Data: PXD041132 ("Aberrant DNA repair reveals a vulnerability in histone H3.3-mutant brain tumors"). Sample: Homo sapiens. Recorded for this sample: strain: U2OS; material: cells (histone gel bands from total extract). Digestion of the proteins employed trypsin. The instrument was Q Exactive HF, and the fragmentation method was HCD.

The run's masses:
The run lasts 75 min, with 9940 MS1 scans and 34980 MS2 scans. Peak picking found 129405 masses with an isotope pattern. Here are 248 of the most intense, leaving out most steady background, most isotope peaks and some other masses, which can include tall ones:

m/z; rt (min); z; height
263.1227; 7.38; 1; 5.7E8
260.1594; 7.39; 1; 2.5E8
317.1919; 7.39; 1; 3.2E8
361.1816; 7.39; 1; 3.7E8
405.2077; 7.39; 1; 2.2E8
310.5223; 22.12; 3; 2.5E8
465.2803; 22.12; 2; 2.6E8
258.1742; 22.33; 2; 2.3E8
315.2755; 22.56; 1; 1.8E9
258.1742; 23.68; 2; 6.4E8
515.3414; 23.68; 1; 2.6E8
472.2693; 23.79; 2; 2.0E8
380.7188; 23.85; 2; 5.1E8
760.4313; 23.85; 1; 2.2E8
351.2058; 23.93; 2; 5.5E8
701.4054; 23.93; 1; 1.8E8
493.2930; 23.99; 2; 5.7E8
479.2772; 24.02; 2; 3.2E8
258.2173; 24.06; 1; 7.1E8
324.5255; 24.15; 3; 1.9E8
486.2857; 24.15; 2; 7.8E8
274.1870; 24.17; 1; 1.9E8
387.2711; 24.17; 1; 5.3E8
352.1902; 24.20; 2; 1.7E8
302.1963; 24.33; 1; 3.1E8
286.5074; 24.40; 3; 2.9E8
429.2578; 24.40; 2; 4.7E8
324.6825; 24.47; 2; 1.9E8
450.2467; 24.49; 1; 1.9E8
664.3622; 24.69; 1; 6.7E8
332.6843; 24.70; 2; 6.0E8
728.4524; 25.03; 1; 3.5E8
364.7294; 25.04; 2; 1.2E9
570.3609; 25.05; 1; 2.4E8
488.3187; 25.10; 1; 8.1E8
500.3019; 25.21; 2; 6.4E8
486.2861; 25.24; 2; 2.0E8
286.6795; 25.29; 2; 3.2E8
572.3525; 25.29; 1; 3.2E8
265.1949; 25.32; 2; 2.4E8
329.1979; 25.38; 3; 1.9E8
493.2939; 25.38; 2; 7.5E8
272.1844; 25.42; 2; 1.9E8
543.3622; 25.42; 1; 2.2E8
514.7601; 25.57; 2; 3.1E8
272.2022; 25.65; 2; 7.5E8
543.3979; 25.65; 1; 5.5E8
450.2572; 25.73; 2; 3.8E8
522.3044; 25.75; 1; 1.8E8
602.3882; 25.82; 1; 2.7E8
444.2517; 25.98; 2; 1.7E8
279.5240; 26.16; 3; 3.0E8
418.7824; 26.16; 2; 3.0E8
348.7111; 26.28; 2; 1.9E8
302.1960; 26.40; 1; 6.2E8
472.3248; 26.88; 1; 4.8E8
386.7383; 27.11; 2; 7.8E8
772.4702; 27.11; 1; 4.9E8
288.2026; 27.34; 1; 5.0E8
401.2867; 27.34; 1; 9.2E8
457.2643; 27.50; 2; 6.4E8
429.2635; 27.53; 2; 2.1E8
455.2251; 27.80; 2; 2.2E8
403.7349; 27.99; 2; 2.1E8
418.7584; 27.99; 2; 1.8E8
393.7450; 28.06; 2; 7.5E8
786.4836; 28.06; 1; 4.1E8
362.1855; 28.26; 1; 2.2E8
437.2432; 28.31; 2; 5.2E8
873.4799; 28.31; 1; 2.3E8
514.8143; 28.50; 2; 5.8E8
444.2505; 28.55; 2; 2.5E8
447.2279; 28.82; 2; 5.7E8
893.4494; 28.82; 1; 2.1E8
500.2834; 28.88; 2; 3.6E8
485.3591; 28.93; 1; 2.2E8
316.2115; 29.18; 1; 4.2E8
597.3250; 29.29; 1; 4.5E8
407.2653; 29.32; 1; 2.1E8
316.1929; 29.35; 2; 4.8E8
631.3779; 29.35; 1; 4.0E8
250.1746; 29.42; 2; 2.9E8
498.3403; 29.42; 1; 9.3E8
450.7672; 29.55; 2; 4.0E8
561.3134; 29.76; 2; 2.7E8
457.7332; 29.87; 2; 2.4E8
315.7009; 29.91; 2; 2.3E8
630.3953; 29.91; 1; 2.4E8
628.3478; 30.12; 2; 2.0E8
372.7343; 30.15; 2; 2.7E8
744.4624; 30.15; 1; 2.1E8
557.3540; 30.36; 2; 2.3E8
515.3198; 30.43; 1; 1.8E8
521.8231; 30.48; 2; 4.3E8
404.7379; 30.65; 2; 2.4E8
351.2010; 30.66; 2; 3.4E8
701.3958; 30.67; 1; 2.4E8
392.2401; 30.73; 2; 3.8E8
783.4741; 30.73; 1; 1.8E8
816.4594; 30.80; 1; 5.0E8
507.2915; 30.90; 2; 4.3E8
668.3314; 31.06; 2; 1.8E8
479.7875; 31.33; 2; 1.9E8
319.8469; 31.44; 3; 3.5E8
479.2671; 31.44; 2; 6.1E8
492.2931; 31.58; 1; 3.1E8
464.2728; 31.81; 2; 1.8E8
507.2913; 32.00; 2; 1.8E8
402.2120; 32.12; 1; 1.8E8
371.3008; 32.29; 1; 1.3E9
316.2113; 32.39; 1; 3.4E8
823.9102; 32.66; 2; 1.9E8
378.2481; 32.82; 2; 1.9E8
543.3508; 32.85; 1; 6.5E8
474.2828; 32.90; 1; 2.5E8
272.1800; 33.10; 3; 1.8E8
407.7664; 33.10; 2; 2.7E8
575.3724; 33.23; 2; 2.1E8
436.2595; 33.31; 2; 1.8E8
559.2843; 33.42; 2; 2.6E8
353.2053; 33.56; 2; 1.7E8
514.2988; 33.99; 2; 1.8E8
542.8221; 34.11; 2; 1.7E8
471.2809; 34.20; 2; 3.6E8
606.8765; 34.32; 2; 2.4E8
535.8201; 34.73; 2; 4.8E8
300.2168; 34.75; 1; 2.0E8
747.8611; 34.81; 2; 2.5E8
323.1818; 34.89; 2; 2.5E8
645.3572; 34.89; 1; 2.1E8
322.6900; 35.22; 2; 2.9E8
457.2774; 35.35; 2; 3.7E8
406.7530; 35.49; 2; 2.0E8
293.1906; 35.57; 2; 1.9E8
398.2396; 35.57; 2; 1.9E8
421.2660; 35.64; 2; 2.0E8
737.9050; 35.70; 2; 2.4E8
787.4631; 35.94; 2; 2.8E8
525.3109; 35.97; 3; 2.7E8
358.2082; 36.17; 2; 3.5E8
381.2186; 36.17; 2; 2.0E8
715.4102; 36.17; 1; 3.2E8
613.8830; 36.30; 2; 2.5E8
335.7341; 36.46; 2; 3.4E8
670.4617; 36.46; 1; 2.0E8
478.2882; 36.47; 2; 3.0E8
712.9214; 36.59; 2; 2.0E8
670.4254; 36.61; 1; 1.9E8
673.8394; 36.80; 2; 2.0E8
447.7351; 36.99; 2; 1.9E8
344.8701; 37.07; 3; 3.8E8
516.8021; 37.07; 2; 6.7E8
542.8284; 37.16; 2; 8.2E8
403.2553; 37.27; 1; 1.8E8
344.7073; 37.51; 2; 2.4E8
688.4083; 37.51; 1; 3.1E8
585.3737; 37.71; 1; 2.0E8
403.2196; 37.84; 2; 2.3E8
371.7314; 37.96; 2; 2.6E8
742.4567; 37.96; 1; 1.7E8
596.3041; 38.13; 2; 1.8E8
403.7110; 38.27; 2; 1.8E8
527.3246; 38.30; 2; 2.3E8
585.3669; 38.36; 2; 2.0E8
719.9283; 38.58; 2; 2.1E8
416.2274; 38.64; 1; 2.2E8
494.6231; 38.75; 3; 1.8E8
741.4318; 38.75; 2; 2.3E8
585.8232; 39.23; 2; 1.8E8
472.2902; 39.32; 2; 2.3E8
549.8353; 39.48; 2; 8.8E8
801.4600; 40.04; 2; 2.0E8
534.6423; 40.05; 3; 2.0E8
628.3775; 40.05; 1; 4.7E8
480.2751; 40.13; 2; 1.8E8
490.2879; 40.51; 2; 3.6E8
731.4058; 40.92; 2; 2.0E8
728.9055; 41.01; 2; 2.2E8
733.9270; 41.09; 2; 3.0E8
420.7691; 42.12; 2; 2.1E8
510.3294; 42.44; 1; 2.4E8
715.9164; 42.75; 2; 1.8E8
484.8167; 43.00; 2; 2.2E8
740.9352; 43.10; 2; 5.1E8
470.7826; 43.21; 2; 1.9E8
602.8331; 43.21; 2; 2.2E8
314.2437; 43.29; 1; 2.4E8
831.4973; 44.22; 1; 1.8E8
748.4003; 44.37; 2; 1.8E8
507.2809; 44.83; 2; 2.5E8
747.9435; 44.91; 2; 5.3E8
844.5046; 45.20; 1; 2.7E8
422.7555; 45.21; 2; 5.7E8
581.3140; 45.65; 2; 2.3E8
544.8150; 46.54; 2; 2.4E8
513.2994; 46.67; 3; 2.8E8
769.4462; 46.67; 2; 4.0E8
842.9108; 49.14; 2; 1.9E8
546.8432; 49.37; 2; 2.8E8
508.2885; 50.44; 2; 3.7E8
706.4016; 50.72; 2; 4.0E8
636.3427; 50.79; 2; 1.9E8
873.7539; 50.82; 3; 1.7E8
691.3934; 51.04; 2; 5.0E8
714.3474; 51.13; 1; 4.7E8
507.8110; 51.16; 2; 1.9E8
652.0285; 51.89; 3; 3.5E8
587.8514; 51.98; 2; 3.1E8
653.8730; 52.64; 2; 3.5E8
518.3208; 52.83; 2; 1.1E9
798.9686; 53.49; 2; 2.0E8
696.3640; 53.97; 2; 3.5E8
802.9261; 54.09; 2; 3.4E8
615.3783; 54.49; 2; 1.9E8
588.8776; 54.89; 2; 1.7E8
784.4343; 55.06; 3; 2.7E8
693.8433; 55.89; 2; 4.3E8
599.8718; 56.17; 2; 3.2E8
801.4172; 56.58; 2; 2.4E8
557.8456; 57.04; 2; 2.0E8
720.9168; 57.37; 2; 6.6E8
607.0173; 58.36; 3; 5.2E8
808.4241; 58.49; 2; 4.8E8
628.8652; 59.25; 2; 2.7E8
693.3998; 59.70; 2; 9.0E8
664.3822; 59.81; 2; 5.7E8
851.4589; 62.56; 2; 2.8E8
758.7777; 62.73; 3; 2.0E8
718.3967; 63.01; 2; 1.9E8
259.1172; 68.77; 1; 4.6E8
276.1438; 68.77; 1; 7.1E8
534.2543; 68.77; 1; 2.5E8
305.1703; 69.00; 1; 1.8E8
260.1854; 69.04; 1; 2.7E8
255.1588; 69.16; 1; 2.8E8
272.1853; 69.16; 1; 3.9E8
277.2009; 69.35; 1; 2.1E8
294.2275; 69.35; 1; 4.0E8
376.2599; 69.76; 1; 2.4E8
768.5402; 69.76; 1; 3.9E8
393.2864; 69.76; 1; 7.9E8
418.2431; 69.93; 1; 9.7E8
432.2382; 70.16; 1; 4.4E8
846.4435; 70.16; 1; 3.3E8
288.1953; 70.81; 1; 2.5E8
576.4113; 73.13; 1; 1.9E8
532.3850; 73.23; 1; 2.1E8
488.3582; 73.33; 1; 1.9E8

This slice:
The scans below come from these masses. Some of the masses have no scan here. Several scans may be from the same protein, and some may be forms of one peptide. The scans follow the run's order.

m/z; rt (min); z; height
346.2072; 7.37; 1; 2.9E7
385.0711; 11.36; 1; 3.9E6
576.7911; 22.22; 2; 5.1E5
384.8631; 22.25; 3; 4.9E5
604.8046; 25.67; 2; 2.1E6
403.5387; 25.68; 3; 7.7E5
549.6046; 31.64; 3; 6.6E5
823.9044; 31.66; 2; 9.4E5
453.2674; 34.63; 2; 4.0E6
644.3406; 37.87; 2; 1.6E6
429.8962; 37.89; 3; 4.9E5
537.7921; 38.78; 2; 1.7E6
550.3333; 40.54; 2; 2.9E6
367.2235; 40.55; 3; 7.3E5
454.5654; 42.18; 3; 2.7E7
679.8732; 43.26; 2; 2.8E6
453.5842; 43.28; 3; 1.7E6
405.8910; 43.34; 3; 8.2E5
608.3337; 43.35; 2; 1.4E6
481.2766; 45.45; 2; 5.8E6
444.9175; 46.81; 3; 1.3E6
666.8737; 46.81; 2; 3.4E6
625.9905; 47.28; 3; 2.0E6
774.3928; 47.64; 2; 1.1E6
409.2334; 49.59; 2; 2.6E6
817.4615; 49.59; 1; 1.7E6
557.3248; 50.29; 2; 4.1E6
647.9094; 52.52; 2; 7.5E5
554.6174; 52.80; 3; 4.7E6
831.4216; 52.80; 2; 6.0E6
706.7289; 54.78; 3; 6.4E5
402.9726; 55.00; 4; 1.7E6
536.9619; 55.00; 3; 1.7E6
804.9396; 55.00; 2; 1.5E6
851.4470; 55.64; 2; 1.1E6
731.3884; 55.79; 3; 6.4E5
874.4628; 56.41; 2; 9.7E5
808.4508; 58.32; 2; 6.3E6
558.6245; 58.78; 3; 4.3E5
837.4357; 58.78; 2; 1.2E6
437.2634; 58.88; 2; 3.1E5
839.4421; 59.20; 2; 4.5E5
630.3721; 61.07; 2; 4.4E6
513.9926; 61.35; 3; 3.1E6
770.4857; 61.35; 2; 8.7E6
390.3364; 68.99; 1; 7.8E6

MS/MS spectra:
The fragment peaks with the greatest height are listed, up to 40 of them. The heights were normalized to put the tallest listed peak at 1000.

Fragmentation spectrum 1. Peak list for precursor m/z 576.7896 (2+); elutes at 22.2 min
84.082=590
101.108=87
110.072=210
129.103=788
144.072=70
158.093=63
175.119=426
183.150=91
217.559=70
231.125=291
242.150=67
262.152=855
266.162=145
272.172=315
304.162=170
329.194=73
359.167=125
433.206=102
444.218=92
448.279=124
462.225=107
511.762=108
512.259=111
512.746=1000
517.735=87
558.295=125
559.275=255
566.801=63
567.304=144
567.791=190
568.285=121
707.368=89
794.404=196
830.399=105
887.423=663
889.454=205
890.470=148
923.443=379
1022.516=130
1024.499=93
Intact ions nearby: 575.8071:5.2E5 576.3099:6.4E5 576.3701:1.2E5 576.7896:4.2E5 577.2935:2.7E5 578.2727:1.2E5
Interpreted peaks: 175.12 [y1], 304.16 [y2], 433.21 [y3], 830.40 [y7], 887.42 [y8], 444.22 [y8++], 512.75 [y9++], 266.16 [b2], 158.09 [y1-NH3], 101.11 [a1], 567.79 [prec-H2O++], 568.29 [prec-NH3++], 84.08 [Imm-K-NH3], 110.07 [Imm-H]
Top hit: KHGGPKDEER, probability 0.99

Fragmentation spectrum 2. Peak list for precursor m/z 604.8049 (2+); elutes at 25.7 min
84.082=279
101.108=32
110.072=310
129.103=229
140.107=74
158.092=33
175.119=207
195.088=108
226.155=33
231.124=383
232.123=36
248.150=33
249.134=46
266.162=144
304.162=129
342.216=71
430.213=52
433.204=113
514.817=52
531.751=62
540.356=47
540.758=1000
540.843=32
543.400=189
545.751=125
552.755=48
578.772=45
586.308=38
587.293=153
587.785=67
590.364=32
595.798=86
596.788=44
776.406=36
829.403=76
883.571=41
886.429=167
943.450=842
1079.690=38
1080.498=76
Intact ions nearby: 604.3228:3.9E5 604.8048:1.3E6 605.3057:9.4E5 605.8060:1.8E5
Compared with scan 1, the neutral mass is about 56.03 Da heavier. Shared peaks include scan 1's b2, y1, y2 and y3. Shifted by that mass, divided by the ion's charge: that scan's y7 to 886.43, y8 to 943.45, y9++ to 540.76.
Interpreted peaks: 175.12 [y1], 304.16 [y2], 433.20 [y3], 829.40 [y6], 886.43 [y7], 943.45 [y8], 540.76 [y9++], 266.16 [b2], 776.41 [b7], 158.09 [y1-NH3], 531.75 [y9-H2O++], 248.15 [b2-H2O], 249.13 [b2-NH3], 101.11 [a1], 595.80 [prec-H2O++], 195.09 [HG internal], 84.08 [Imm-K-NH3], 110.07 [Imm-H]
Top hit: KHGGPK[+56.0262]DEER, probability 0.85

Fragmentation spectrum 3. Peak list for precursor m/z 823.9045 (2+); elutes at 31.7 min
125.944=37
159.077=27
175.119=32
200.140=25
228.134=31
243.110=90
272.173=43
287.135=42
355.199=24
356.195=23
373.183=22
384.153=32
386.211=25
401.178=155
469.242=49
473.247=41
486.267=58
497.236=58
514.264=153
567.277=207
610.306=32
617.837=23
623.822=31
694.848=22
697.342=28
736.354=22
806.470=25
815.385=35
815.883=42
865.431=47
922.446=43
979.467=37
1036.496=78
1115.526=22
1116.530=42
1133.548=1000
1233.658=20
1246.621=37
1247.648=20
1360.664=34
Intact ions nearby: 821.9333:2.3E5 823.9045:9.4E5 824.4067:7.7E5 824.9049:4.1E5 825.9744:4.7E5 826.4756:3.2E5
Interpreted peaks: 175.12 [y1], 272.17 [y2], 386.21 [y3], 473.25 [y4], 610.31 [y5], 697.34 [y6], 865.43 [y8], 922.45 [y9], 979.47 [y10], 1036.50 [y11], 1133.55 [y12], 567.28 [y12++], 1246.62 [y13], 623.82 [y13++], 1360.66 [y14], 159.08 [b2], 287.14 [b3], 401.18 [b4], 514.26 [b5], 1115.53 [y12-H2O], 1116.53 [y12-NH3], 736.35 [y15-NH3++], 384.15 [b4-NH3], 497.24 [b5-NH3], 373.18 [a4], 486.27 [a5], 815.39 [prec-NH3++], 200.14 [NL-CO internal], 228.13 [NL internal], 243.11 [QN internal], 356.20 [QNL internal], 815.88 [prec-NH3++ isotope]
Top hit: SAQNLPGGGPASHSNPR, probability 0.99

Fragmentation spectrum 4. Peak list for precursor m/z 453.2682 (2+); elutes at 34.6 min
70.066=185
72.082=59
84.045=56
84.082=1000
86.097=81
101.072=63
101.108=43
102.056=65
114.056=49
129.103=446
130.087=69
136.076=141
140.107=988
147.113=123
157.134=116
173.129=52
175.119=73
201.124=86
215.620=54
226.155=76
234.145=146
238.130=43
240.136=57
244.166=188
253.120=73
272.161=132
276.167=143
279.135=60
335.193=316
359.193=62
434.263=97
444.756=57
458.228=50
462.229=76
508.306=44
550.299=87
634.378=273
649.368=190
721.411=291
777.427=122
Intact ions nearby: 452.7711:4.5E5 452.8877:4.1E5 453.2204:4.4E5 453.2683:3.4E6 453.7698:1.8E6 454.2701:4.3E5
Interpreted peaks: 175.12 [y1], 550.30 [y4], 649.37 [y5], 777.43 [y6], 240.14 [b2-NH3], 101.11 [a1], 444.76 [prec-NH3++], 72.08 [Imm-V], 84.05 [Imm-E-H2O], 84.08 [Imm-K-NH3], 101.07 [Imm-Q], 102.06 [Imm-E]
Top hit: KQVEVFR, probability 0.90

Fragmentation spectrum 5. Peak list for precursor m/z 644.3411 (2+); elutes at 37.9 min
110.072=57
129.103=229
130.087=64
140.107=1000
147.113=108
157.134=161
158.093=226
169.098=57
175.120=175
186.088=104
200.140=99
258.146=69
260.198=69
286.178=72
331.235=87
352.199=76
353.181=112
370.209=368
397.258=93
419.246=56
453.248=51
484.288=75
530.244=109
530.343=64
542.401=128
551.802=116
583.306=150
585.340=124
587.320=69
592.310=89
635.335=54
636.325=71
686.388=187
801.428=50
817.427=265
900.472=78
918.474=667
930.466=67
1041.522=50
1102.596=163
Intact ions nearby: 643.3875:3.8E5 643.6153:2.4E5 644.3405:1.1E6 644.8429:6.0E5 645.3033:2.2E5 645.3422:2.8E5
Interpreted peaks: 147.11 [y1], 260.20 [y2], 397.26 [y3], 484.29 [y4], 585.34 [y5], 686.39 [y6], 817.43 [y7], 918.47 [y8], 1102.60 [y9], 551.80 [y9++], 587.32 [y10++], 186.09 [b2], 370.21 [b3], 129.10 [y1-H2O], 130.09 [y1-NH3], 900.47 [y8-H2O], 352.20 [b3-H2O], 353.18 [b3-NH3], 453.25 [b4-H2O], 158.09 [a2], 635.34 [prec-H2O++], 286.18 [K[+56.0262]T internal], 110.07 [Imm-H]
Top hit: NAK[+56.0262]TMTTSHLK, probability 0.90

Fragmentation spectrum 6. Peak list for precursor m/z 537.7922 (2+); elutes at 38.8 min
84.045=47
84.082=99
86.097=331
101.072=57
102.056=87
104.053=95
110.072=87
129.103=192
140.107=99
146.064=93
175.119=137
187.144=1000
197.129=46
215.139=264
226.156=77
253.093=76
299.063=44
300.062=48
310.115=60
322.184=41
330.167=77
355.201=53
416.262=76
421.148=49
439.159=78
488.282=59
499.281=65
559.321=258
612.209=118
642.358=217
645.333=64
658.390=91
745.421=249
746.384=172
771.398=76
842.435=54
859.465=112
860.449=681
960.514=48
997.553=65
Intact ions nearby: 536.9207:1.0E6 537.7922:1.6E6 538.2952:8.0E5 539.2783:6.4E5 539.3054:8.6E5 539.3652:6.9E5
Interpreted peaks: 175.12 [y1], 488.28 [y3], 559.32 [y4], 658.39 [y5], 745.42 [y6], 860.45 [y7], 215.14 [b2], 330.17 [b3], 842.44 [y7-H2O], 197.13 [b2-H2O], 187.14 [a2], 84.05 [Imm-E-H2O], 86.10 [Imm-L/I], 102.06 [Imm-E]
Top hit: TLDSVAK[+56.0262]ER, probability 0.90

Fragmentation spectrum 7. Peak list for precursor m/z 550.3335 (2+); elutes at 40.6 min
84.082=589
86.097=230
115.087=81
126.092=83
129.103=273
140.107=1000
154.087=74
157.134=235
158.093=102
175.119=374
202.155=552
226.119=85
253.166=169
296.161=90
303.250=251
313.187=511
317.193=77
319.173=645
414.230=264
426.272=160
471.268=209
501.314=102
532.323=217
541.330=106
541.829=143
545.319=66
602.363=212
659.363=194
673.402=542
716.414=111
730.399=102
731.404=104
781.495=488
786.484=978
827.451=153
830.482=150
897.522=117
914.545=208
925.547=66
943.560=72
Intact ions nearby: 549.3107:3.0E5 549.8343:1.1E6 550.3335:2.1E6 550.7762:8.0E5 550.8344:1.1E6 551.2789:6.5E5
Interpreted peaks: 175.12 [y1], 319.17 [y3], 731.40 [y6], 781.50 [b6], 925.55 [b8], 158.09 [y1-NH3], 253.17 [b2-NH3], 541.33 [prec-H2O++], 86.10 [Imm-L/I], 541.83 [prec-H2O++ isotope]
Top hit: IRVK[+56.0262]LDGSR, probability 0.90

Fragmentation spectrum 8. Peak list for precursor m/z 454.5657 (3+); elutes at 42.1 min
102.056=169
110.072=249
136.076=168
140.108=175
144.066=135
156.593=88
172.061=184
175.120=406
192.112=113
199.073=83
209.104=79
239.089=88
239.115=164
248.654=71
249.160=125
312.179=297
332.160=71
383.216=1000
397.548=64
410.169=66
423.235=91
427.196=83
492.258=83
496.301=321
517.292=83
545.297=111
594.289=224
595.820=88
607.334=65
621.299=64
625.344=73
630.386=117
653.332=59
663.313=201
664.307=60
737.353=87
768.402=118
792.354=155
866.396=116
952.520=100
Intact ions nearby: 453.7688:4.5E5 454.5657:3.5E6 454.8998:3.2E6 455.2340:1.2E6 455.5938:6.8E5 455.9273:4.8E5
Interpreted peaks: no ion series assigned
Top hit: no peptide assigned

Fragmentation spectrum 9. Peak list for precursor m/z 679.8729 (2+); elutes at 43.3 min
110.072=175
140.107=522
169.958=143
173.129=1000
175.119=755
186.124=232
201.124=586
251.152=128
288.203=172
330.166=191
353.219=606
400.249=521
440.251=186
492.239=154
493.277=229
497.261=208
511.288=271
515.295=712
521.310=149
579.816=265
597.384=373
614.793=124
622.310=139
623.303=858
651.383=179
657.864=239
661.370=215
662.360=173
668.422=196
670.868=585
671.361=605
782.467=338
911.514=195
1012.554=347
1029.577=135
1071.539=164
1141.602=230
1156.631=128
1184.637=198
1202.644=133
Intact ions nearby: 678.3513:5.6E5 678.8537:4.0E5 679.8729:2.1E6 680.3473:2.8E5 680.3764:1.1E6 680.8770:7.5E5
Interpreted peaks: 175.12 [y1], 288.20 [y2], 400.25 [y7++], 1029.58 [y9], 515.30 [y9++], 579.82 [y10++], 201.12 [b2], 330.17 [b3], 1071.54 [b10], 1184.64 [b11], 597.38 [y5-NH3], 668.42 [y6-NH3], 782.47 [y7-NH3], 911.51 [y8-NH3], 1012.55 [y9-NH3], 1141.60 [y10-NH3], 173.13 [a2], 1156.63 [a11], 670.87 [prec-H2O++], 671.36 [prec-NH3++]
Top hit: SLETENAGLRLR, probability 0.90

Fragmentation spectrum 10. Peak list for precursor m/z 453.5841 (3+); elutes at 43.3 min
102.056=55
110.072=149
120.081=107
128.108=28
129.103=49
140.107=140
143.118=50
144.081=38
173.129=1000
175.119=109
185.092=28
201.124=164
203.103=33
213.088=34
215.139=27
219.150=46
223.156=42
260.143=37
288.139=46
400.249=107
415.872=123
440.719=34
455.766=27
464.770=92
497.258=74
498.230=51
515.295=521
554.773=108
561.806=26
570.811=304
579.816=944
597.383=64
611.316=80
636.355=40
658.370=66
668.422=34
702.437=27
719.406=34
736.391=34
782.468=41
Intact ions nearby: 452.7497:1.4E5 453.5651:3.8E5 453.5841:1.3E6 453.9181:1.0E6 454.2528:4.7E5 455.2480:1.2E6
The same neutral mass as scan 9, at another charge and at about the same time. The peaks in common include scan 9's b2, y1, y7++, y9++ and y10++.
Interpreted peaks: 175.12 [y1], 400.25 [y7++], 464.77 [y8++], 515.30 [y9++], 579.82 [y10++], 636.36 [y11++], 201.12 [b2], 597.38 [y5-NH3], 668.42 [y6-NH3], 782.47 [y7-NH3], 455.77 [y8-H2O++], 570.81 [y10-H2O++], 173.13 [a2], 102.06 [Imm-E]
Top hit: SLETENAGLRLR, probability 0.99

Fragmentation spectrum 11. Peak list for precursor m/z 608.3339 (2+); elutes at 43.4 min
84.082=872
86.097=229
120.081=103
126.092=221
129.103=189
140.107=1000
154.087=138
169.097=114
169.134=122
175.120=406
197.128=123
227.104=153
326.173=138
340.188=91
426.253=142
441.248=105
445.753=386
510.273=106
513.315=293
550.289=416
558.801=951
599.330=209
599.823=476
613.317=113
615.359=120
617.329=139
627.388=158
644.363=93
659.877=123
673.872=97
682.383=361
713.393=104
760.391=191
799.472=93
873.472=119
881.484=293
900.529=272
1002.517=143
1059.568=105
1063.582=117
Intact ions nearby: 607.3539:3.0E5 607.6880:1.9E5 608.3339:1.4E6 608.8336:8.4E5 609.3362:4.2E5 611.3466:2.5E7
Interpreted peaks: 175.12 [y1], 445.75 [y8++], 510.27 [y9++], 558.80 [y10++], 197.13 [b2], 326.17 [b3], 613.32 [y6-NH3], 760.39 [y7-NH3], 873.47 [y8-NH3], 1002.52 [y9-NH3], 550.29 [y10-NH3++], 169.13 [a2], 599.33 [prec-H2O++], 599.82 [prec-NH3++], 227.10 [PE internal], 340.19 [PEL internal], 86.10 [Imm-L/I], 120.08 [Imm-F]
Top hit: VPELFANRGGR, probability 0.90

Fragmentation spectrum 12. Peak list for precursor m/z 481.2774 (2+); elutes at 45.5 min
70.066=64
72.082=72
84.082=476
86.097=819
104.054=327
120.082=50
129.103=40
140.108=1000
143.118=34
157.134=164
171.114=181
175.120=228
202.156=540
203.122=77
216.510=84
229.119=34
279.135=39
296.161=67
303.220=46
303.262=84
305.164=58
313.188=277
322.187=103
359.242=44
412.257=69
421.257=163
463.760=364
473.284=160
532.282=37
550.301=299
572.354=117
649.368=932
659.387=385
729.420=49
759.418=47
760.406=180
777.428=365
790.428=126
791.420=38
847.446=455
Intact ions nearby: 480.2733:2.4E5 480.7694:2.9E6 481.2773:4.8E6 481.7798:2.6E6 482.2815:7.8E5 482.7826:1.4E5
Against scan 4, this peptide measures about 56.02 Da heavier. Shared peaks include scan 4's y1, y4, y5 and y6.
Interpreted peaks: 175.12 [y1], 322.19 [y2], 421.26 [y3], 550.30 [y4], 649.37 [y5], 777.43 [y6], 313.19 [b2], 412.26 [b3], 305.16 [y2-NH3], 759.42 [y6-H2O], 760.41 [y6-NH3], 296.16 [b2-NH3], 157.13 [a1], 72.08 [Imm-V], 120.08 [Imm-F]
Top hit: K[+56.0262]QVEVFR, probability 0.85

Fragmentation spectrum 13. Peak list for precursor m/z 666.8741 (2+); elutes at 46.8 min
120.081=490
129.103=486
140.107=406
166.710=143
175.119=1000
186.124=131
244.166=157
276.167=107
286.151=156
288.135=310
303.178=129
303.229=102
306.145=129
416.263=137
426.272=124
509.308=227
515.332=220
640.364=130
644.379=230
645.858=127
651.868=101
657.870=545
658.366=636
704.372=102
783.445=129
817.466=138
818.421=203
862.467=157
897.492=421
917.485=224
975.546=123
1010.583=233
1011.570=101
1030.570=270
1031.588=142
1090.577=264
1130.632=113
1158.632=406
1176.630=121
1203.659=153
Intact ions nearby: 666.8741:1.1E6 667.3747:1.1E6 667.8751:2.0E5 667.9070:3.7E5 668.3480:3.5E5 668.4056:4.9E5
Interpreted peaks: 175.12 [y1], 303.18 [y2], 416.26 [y3], 515.33 [y4], 644.38 [y5], 306.15 [b3], 818.42 [b7], 917.49 [b8], 1030.57 [b9], 1158.63 [b10], 286.15 [y2-NH3], 783.45 [y6-NH3], 897.49 [y7-NH3], 1010.58 [y8-NH3], 288.14 [b3-H2O], 1130.63 [a10], 657.87 [prec-H2O++], 658.37 [prec-NH3++], 120.08 [Imm-F]
Top hit: ASFLNREVLQR, probability 0.99

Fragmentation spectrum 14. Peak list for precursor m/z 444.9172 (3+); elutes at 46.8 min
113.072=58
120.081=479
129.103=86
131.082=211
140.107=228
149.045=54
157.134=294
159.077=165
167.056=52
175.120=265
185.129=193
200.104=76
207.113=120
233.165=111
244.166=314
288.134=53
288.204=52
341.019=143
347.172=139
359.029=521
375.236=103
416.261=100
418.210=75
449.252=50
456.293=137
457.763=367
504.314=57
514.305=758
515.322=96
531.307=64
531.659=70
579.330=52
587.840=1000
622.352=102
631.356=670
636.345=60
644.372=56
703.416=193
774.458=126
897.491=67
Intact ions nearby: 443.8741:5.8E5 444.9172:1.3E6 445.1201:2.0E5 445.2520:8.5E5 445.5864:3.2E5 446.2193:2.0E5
The same neutral mass as scan 13, at another charge and at about the same time. The peaks in common include scan 13's y1, y3 and y5.
Interpreted peaks: 175.12 [y1], 416.26 [y3], 644.37 [y5], 457.76 [y7++], 514.31 [y8++], 587.84 [y9++], 631.36 [y10++], 159.08 [b2], 897.49 [y7-NH3], 449.25 [y7-NH3++], 579.33 [y9-NH3++], 622.35 [y10-H2O++], 288.13 [b3-H2O], 131.08 [a2], 531.31 [FLNR internal], 120.08 [Imm-F]
Top hit: ASFLNREVLQR, probability 0.99

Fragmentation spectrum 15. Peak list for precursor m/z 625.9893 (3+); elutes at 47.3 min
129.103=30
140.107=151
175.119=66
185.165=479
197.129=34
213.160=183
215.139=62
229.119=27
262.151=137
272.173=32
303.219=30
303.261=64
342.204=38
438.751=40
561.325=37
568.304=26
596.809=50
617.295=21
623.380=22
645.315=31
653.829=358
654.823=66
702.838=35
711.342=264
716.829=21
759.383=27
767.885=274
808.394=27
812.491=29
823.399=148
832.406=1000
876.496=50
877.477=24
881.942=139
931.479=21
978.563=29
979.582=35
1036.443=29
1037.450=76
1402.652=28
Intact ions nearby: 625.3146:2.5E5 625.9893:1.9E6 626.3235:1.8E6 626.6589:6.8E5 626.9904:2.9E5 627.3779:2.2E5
Interpreted peaks: 175.12 [y1], 262.15 [y2], 823.40 [y6], 568.30 [y8++], 596.81 [y9++], 653.83 [y10++], 711.34 [y11++], 767.89 [y12++], 832.41 [y13++], 881.94 [y14++], 213.16 [b2], 342.20 [b3], 645.32 [y10-NH3++], 185.17 [a2], 229.12 [VE internal]
Top hit: LVEIDNGK[+56.0262]QREFESR, probability 0.85

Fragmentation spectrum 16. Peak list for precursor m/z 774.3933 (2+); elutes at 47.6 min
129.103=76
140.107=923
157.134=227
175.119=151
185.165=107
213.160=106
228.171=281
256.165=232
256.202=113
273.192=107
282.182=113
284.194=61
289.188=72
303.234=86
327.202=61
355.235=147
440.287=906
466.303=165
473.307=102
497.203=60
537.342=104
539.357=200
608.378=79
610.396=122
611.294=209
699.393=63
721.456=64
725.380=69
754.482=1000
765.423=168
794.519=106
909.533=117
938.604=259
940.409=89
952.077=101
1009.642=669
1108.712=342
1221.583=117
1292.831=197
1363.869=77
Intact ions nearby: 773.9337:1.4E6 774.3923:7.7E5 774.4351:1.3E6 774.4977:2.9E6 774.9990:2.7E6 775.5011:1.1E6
Interpreted peaks: 497.20 [y4], 940.41 [y8], 1221.58 [y10], 611.29 [y10++], 213.16 [b2], 327.20 [b3], 608.38 [b5], 185.17 [a2]
Top hit: IVNPK[+56.0262]GEEKPSMY, probability 0.40

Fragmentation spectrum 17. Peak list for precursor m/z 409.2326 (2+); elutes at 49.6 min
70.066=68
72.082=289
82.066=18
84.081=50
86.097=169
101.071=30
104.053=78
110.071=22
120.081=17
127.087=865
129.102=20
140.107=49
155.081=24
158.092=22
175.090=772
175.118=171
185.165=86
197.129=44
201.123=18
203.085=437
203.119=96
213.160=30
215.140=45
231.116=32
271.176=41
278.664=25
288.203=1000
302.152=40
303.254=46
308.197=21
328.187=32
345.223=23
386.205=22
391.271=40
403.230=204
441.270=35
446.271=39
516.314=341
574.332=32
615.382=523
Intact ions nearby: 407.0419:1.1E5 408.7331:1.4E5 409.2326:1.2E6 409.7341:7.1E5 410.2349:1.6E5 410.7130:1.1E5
Interpreted peaks: 175.12 [y1], 288.20 [y2], 403.23 [y3], 516.31 [y4], 615.38 [y5], 308.20 [y5++], 203.09 [b2], 302.15 [b3], 158.09 [y1-NH3], 271.18 [y2-NH3], 386.21 [y3-NH3], 175.09 [a2], 185.17 [VL-CO internal], 203.12 [MV-CO internal], 213.16 [VL internal], 231.12 [MV internal], 328.19 [VLD internal], 441.27 [VLDL internal], 72.08 [Imm-V], 86.10 [Imm-L/I], 104.05 [Imm-M]
Top hit: AMVLDLR, probability 0.99

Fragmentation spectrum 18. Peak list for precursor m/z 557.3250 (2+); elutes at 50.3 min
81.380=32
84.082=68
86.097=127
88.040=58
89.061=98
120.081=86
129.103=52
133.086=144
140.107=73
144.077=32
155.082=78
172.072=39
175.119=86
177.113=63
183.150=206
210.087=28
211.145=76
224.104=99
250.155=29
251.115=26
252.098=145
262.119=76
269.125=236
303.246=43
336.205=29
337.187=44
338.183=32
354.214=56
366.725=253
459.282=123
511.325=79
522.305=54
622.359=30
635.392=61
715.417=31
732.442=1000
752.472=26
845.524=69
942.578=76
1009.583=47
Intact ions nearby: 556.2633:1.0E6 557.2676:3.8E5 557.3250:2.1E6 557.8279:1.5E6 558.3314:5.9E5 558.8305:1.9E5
Interpreted peaks: 175.12 [y1], 338.18 [y2], 522.31 [y3], 635.39 [y4], 732.44 [y5], 366.73 [y5++], 845.52 [y6], 942.58 [y7], 172.07 [b2], 269.13 [b3], 715.42 [y5-NH3], 251.12 [b3-H2O], 252.10 [b3-NH3], 144.08 [a2], 155.08 [GP internal], 183.15 [PL-CO internal], 211.15 [PL internal], 86.10 [Imm-L/I]
Top hit: NGPLPLK[+56.0262]YR, probability 0.90

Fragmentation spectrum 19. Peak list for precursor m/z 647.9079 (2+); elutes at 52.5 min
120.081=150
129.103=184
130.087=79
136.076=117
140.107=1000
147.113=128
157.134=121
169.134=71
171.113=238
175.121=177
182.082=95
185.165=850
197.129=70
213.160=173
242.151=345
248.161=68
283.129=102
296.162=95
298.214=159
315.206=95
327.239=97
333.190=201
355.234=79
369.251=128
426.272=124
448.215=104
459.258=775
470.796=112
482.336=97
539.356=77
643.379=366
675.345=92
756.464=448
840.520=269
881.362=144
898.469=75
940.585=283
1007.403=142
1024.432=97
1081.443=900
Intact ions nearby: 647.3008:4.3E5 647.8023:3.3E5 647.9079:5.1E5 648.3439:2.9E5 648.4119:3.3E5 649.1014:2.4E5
Interpreted peaks: 147.11 [y1], 248.16 [y2], 459.26 [y4], 643.38 [y5], 756.46 [y6], 940.59 [y7], 470.80 [y7++], 171.11 [b2], 242.15 [b3], 355.23 [b4], 539.36 [b5], 129.10 [y1-H2O], 130.09 [y1-NH3], 327.24 [a4], 369.25 [ALK[+56.0262] internal], 426.27 [GALK[+56.0262] internal], 482.34 [K[+56.0262]LK[+56.0262] internal]
Top hit: LGALK[+56.0262]LK[+56.0262]PNTK, probability 0.90

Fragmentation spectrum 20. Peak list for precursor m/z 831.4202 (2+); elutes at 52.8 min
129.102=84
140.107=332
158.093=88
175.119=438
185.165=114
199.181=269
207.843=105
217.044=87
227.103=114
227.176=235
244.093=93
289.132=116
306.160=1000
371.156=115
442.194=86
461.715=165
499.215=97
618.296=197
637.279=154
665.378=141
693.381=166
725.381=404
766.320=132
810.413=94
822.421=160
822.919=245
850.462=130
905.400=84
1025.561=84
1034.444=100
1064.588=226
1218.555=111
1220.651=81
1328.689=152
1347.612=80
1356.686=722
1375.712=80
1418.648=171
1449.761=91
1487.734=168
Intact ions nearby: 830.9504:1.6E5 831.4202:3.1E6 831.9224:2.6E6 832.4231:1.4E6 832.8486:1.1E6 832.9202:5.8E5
Interpreted peaks: 175.12 [y1], 306.16 [y2], 637.28 [y5], 766.32 [y6], 461.72 [y7++], 618.30 [y9++], 227.18 [b2], 1025.56 [b8], 1356.69 [b11], 1487.73 [b12], 158.09 [y1-NH3], 289.13 [y2-NH3], 905.40 [y7-NH3], 1034.44 [y8-NH3], 1218.56 [y9-NH3], 1347.61 [y10-NH3], 1418.65 [y11-NH3], 199.18 [a2], 1328.69 [a11], 822.42 [prec-H2O++], 822.92 [prec-H2O++ isotope]
Top hit: LLAEK[+56.0262]EREMAEMR, probability 0.90

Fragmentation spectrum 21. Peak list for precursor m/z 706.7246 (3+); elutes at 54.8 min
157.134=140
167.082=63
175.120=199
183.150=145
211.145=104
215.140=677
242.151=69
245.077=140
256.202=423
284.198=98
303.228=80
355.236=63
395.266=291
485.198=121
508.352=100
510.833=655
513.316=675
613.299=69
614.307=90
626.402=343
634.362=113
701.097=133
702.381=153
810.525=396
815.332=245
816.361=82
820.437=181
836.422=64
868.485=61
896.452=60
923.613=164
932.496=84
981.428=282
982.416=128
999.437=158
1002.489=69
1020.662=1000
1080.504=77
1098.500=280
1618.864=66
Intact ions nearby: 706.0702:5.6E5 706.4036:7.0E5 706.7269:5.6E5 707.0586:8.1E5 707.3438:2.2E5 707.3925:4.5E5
Interpreted peaks: 175.12 [y1], 513.32 [y4], 626.40 [y5], 810.53 [y6], 923.61 [y7], 1020.66 [y8], 510.83 [y8++], 613.30 [b6], 999.44 [b10], 1098.50 [b11], 981.43 [b10-H2O], 982.42 [b10-NH3], 1080.50 [b11-H2O], 183.15 [PL-CO internal], 211.15 [PL internal], 242.15 [LQ internal], 395.27 [PLK[+56.0262] internal], 485.20 [PNASD internal], 508.35 [PLK[+56.0262]I internal]
Top hit: SDKPNASDPSVPLK[+56.0262]IPLQR, probability 0.40

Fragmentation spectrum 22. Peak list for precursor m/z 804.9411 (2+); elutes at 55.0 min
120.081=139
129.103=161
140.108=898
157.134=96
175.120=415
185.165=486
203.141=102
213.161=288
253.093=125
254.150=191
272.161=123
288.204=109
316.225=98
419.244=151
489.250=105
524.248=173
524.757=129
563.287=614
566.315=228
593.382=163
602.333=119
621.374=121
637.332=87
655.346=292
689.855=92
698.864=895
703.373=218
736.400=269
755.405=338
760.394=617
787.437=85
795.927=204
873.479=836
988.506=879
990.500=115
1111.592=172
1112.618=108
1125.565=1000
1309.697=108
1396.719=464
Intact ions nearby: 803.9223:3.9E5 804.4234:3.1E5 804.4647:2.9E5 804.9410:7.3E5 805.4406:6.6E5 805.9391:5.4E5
Interpreted peaks: 175.12 [y1], 288.20 [y2], 419.24 [y3], 566.32 [y4], 703.37 [y5], 760.39 [y6], 873.48 [y7], 988.51 [y8], 1125.57 [y9], 563.29 [y9++], 1309.70 [y10], 655.35 [y10++], 1396.72 [y11], 698.86 [y11++], 755.41 [y12++], 213.16 [b2], 621.37 [b5], 736.40 [b6], 689.86 [y11-H2O++], 185.17 [a2], 593.38 [a5], 253.09 [HD internal], 254.15 [SK[+56.0262]-H2O internal], 272.16 [SK[+56.0262] internal], 524.25 [SK[+56.0262]HD internal], 120.08 [Imm-F]
Top hit: VISK[+56.0262]HDLGHFMLR, probability 0.90

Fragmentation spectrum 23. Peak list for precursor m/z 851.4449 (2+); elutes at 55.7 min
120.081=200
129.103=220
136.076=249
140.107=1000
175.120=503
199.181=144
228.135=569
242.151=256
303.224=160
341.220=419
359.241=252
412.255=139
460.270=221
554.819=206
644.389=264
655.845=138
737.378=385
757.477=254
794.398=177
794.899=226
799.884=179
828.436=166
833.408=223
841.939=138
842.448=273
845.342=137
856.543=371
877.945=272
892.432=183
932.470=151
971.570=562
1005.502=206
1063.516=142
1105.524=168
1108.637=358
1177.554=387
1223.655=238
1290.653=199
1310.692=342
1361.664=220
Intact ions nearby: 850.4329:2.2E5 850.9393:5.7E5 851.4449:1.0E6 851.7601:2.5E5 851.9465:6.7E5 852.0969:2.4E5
Interpreted peaks: 175.12 [y1], 460.27 [y3], 644.39 [y4], 757.48 [y5], 856.54 [y6], 971.57 [y7], 1108.64 [y8], 554.82 [y8++], 1223.66 [y9], 1310.69 [y10], 655.85 [y10++], 737.38 [y11++], 794.40 [y12++], 228.14 [b2], 845.34 [b7], 841.94 [prec-H2O++], 136.08 [Imm-Y], 794.90 [y12++ isotope], 842.45 [prec-H2O++ isotope]
Top hit: LNYSDHDVIK[+56.0262]WVR as its M+1 isotope, probability 0.90

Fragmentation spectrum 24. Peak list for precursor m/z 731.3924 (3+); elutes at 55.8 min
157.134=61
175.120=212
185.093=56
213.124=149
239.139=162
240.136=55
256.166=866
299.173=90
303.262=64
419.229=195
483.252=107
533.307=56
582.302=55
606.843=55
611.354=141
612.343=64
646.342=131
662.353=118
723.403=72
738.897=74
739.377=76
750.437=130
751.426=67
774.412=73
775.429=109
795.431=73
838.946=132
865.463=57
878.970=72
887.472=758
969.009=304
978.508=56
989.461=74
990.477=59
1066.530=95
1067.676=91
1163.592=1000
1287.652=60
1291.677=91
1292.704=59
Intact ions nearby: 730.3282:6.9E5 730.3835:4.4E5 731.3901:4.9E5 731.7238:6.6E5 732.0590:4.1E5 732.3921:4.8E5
Interpreted peaks: 175.12 [y1], 750.44 [y5], 865.46 [y6], 1066.53 [y9], 1163.59 [y10], 582.30 [y10++], 1291.68 [y11], 646.34 [y11++], 738.90 [y13++], 795.43 [y14++], 838.95 [y15++], 887.47 [y16++], 969.01 [y17++], 256.17 [b2], 419.23 [b3], 878.97 [y16-NH3++], 239.14 [b2-NH3], 185.09 [PS internal], 299.17 [LGQ internal], 611.35 [PSLGQK internal]
Top hit: AK[+56.0262]YPSLGQKPGGSDFLMK[+56.0262]R, probability 0.90

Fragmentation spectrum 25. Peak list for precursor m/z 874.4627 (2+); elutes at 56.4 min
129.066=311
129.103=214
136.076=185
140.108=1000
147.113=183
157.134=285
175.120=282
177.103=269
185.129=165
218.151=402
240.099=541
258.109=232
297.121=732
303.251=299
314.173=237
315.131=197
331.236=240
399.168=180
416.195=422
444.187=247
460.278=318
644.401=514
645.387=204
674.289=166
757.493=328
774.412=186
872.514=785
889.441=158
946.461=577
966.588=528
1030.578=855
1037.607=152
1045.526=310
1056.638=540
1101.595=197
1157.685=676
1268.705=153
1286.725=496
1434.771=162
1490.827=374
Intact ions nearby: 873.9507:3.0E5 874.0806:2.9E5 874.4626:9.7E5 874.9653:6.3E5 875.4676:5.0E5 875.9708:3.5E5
Interpreted peaks: 147.11 [y1], 218.15 [y2], 331.24 [y3], 460.28 [y4], 644.40 [y5], 757.49 [y6], 872.51 [y7], 1056.64 [y8], 1157.69 [y9], 1286.73 [y10], 1490.83 [y12], 258.11 [b2], 315.13 [b3], 129.10 [y1-H2O], 1268.71 [y10-H2O], 240.10 [b2-H2O], 297.12 [b3-H2O], 444.19 [b4-H2O], 674.29 [b6-H2O], 157.13 [IA-CO internal], 185.13 [IA internal], 314.17 [K[+56.0262]E internal]
Top hit: EQGFETK[+56.0262]DIK[+56.0262]EIAK, probability 0.90

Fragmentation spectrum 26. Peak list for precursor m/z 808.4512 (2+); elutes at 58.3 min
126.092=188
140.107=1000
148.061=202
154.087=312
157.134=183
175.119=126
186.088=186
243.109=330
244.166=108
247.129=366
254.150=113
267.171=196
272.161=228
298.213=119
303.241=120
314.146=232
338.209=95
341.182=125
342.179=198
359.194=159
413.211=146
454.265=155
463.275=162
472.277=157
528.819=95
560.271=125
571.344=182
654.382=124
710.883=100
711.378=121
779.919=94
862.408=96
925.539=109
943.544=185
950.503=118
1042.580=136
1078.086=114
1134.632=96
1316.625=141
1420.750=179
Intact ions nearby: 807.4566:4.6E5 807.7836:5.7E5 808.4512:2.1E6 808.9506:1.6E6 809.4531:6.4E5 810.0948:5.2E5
Interpreted peaks: 148.06 [y1], 247.13 [y2], 560.27 [y6], 272.16 [b2], 359.19 [b3], 472.28 [b4], 571.34 [b5], 943.54 [b8], 528.82 [b9++], 254.15 [b2-H2O], 341.18 [b3-H2O], 454.27 [b4-H2O], 654.38 [b6-H2O], 925.54 [b8-H2O], 463.28 [b8-H2O++], 157.13 [a1], 244.17 [a2], 186.09 [AGG internal], 243.11 [GGQ internal], 314.15 [AGGQ internal], 342.18 [GGQV internal]
Top hit: K[+56.0262]SSLVTSK[+56.0262]LAGGQVE, probability 0.85

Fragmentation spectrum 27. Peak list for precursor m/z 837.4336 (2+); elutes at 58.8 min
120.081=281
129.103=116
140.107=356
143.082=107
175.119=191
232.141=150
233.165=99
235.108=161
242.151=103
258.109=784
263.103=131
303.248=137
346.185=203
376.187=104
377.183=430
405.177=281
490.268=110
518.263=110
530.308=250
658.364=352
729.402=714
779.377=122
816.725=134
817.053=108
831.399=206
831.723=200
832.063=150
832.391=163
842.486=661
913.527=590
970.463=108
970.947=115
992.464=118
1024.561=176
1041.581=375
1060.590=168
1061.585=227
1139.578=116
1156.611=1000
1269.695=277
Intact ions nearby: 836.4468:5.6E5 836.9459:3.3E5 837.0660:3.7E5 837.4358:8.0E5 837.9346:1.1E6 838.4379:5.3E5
Interpreted peaks: 175.12 [y1], 232.14 [y2], 346.19 [y3], 530.31 [y4], 658.36 [y5], 729.40 [y6], 842.49 [y7], 913.53 [y8], 1041.58 [y9], 1156.61 [y10], 1269.70 [y11], 143.08 [b2], 258.11 [b3], 405.18 [b4], 518.26 [b5], 832.39 [b8], 1024.56 [y9-NH3], 1139.58 [y10-NH3], 377.18 [a4], 490.27 [a5], 235.11 [DF-CO internal], 263.10 [DF internal], 376.19 [DFI internal], 120.08 [Imm-F]
Top hit: AADFIDQALAQK[+56.0262]NGR, probability 0.90

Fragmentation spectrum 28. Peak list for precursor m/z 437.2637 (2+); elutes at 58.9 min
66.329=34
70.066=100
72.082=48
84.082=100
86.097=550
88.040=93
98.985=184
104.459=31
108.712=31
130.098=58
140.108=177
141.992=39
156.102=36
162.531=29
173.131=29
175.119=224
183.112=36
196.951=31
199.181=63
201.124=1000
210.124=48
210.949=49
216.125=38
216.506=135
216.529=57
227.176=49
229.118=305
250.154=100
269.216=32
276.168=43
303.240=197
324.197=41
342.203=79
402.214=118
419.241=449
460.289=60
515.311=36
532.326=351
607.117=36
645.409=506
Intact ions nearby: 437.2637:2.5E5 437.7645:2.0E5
Interpreted peaks: 175.12 [y1], 419.24 [y3], 532.33 [y4], 645.41 [y5], 229.12 [b2], 342.20 [b3], 402.21 [y3-NH3], 88.04 [a1], 201.12 [a2], 199.18 [II-CO internal], 227.18 [II internal], 70.07 [Imm-P], 86.10 [Imm-L/I]
Top hit: DIILPFR, probability 0.85

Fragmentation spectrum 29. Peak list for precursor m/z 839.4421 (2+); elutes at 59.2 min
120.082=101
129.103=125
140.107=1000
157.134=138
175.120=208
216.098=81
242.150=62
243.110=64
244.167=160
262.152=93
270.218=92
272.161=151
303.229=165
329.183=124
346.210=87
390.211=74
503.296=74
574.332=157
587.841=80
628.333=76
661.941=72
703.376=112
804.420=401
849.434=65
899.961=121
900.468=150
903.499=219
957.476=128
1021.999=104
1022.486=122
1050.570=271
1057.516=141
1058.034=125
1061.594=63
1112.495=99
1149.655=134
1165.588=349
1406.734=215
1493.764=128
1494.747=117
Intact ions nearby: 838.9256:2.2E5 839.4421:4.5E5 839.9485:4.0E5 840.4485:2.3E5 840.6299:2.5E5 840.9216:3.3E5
Interpreted peaks: 175.12 [y1], 262.15 [y2], 390.21 [y3], 503.30 [y4], 574.33 [y5], 703.38 [y6], 804.42 [y7], 903.50 [y8], 1050.57 [y9], 1165.59 [y10], 1406.73 [y12], 1493.76 [y13], 272.16 [b2], 329.18 [b3], 628.33 [b5], 157.13 [a1], 244.17 [a2], 216.10 [QS internal], 242.15 [GK[+56.0262] internal], 120.08 [Imm-F]
Top hit: K[+56.0262]SGK[+56.0262]DFVTEALQSR, probability 0.65; else [+56.0262]-KSGK[+56.0262]DFVTEALQSR, probability 0.20
Positional isomers that this scan does not fully resolve.

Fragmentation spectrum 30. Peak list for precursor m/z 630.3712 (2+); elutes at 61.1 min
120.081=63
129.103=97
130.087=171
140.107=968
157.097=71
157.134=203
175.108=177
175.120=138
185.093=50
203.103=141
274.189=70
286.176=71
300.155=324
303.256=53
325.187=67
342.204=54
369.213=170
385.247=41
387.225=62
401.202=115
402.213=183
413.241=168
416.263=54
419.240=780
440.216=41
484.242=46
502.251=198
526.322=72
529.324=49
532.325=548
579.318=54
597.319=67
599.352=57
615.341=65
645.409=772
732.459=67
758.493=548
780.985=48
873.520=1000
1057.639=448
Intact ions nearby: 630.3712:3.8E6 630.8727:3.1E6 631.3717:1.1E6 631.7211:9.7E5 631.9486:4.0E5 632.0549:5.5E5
Relative to scan 28, this peptide measures about 386.22 Da heavier. Shared peaks include that scan's y1, y3, y4 and y5. Moved by the same mass: scan 28's b2 to 615.34 (b5 here).
Interpreted peaks: 175.12 [y1], 419.24 [y3], 532.33 [y4], 645.41 [y5], 758.49 [y6], 873.52 [y7], 1057.64 [y8], 529.32 [y8++], 203.10 [b2], 387.23 [b3], 502.25 [b4], 615.34 [b5], 402.21 [y3-NH3], 185.09 [b2-H2O], 369.21 [b3-H2O], 484.24 [b4-H2O], 597.32 [b5-H2O], 175.11 [a2], 286.18 [TK[+56.0262] internal], 300.16 [K[+56.0262]D internal], 342.20 [DII internal], 401.20 [TK[+56.0262]D internal], 413.24 [K[+56.0262]DI internal], 526.32 [K[+56.0262]DII internal], 120.08 [Imm-F]
Top hit: TTK[+56.0262]DIILPFR, probability 0.90

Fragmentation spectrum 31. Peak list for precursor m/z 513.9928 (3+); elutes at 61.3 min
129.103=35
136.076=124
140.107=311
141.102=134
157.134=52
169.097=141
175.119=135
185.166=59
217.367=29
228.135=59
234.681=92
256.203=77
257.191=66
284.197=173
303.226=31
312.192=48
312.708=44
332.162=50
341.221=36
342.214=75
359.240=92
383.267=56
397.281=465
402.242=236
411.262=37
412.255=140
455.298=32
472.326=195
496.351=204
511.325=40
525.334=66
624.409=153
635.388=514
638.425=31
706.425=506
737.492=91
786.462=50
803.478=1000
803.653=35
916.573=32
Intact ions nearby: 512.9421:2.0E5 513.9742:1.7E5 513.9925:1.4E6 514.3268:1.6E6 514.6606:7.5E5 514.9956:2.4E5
Interpreted peaks: 175.12 [y1], 359.24 [y2], 472.33 [y3], 635.39 [y4], 706.43 [y5], 803.48 [y6], 402.24 [y6++], 397.28 [b3], 496.35 [b4], 624.41 [b5], 312.71 [b5++], 737.49 [b6], 342.21 [y2-NH3], 455.30 [y3-NH3], 185.17 [a2], 141.10 [PA-CO internal], 169.10 [PA internal], 228.14 [VQ internal], 256.20 [VK[+56.0262]-CO internal], 284.20 [VK[+56.0262] internal], 332.16 [PAY internal], 341.22 [VQL internal], 383.27 [VK[+56.0262]V internal], 412.26 [K[+56.0262]VQ internal], 511.33 [VK[+56.0262]VQ internal], 136.08 [Imm-Y]
Top hit: IVK[+56.0262]VQLPAYLK[+56.0262]R, probability 0.90

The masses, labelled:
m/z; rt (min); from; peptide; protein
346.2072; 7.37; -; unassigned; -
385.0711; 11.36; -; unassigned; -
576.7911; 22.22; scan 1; KHGGPKDEER; SOD1
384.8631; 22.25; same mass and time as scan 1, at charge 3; KHGGPKDEER; SOD1
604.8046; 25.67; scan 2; KHGGPK[+56.0262]DEER; SOD1
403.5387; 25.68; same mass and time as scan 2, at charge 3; KHGGPK[+56.0262]DEER; SOD1
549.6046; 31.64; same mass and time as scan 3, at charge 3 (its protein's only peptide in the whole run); SAQNLPGGGPASHSNPR; CEP41 (rests on one peptide)
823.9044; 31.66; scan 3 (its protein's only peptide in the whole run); SAQNLPGGGPASHSNPR; CEP41 (rests on one peptide)
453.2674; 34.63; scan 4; KQVEVFR; PSME2
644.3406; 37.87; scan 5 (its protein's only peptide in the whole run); NAK[+56.0262]TMTTSHLK; DRAP1 (rests on one peptide)
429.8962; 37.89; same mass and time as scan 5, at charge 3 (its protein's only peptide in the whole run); NAK[+56.0262]TMTTSHLK; DRAP1 (rests on one peptide)
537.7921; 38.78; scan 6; TLDSVAK[+56.0262]ER; LMNA
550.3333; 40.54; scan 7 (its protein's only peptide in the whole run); IRVK[+56.0262]LDGSR; RPS7 (rests on one peptide)
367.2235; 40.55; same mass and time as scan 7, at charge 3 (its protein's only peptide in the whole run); IRVK[+56.0262]LDGSR; RPS7 (rests on one peptide)
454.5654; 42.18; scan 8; unassigned; -
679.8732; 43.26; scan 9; SLETENAGLRLR; LMNA
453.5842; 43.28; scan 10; SLETENAGLRLR; LMNA
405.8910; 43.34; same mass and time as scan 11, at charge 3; VPELFANRGGR; RCC1
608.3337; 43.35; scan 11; VPELFANRGGR; RCC1
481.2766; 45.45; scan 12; K[+56.0262]QVEVFR; PSME2
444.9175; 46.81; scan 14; ASFLNREVLQR; PEPD
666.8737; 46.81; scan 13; ASFLNREVLQR; PEPD
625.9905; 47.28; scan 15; LVEIDNGK[+56.0262]QREFESR; LMNA
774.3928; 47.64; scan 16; IVNPK[+56.0262]GEEKPSMY (only a guess); PSME2, if the peptide is right
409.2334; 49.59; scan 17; AMVLDLR; PSME2
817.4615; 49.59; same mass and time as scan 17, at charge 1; AMVLDLR; PSME2
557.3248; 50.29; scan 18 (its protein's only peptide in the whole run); NGPLPLK[+56.0262]YR; BMI1 (or a close relative) (rests on one peptide)
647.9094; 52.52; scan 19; LGALK[+56.0262]LK[+56.0262]PNTK; UBLCP1
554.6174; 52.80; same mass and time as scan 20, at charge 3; LLAEK[+56.0262]EREMAEMR; LMNA
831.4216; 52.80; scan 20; LLAEK[+56.0262]EREMAEMR; LMNA
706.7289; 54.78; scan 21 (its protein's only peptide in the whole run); SDKPNASDPSVPLK[+56.0262]IPLQR (only a guess); MGME1, if the peptide is right (rests on one peptide)
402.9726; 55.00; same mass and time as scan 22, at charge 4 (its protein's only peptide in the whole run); VISK[+56.0262]HDLGHFMLR; BLVRB (rests on one peptide)
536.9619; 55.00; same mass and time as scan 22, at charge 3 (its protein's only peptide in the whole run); VISK[+56.0262]HDLGHFMLR; BLVRB (rests on one peptide)
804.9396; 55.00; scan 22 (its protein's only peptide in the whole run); VISK[+56.0262]HDLGHFMLR; BLVRB (rests on one peptide)
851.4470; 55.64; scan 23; LNYSDHDVIK[+56.0262]WVR as its M+1 isotope; AP2M1
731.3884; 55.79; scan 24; AK[+56.0262]YPSLGQKPGGSDFLMK[+56.0262]R; ENSA
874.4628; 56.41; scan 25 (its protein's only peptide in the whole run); EQGFETK[+56.0262]DIK[+56.0262]EIAK; ADK (rests on one peptide)
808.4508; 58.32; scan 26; K[+56.0262]SSLVTSK[+56.0262]LAGGQVE; ENSA
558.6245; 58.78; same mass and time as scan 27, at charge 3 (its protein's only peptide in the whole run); AADFIDQALAQK[+56.0262]NGR; DUSP3 (rests on one peptide)
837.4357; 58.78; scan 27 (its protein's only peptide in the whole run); AADFIDQALAQK[+56.0262]NGR; DUSP3 (rests on one peptide)
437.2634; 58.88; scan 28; DIILPFR; AP2M1
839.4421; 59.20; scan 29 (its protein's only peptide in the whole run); K[+56.0262]SGK[+56.0262]DFVTEALQSR (site uncertain); PMVK (rests on one peptide)
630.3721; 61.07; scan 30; TTK[+56.0262]DIILPFR; AP2M1
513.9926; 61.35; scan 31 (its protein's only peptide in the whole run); IVK[+56.0262]VQLPAYLK[+56.0262]R; CISD2 (rests on one peptide)
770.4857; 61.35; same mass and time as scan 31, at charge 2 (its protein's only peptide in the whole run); IVK[+56.0262]VQLPAYLK[+56.0262]R; CISD2 (rests on one peptide)
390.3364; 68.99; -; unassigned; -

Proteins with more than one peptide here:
- Scans 4, 12 and 17: 2 peptides of Proteasome activator complex subunit 2 (PSME2, Q9UL46). These scans cover residues 15-21 and 204-210 of its 239 residues. Scan 16 may belong here too.
- Scans 6, 9, 10, 15 and 20: 4 peptides of Prelamin-A/C (LMNA, P02545). These scans cover residues 51-62, 91-99, 226-240 and 337-349 of its 664 residues.
- Scans 23, 28 and 30: 3 peptides of AP-2 complex subunit mu (AP2M1, Q96CW1). These scans cover residues 279-288 and 411-423 of its 435 residues.
- Scans 24 and 26: 2 peptides of Alpha-endosulfine (ENSA, O43768). These scans cover residues 39-57 and 107-121 of its 121 residues.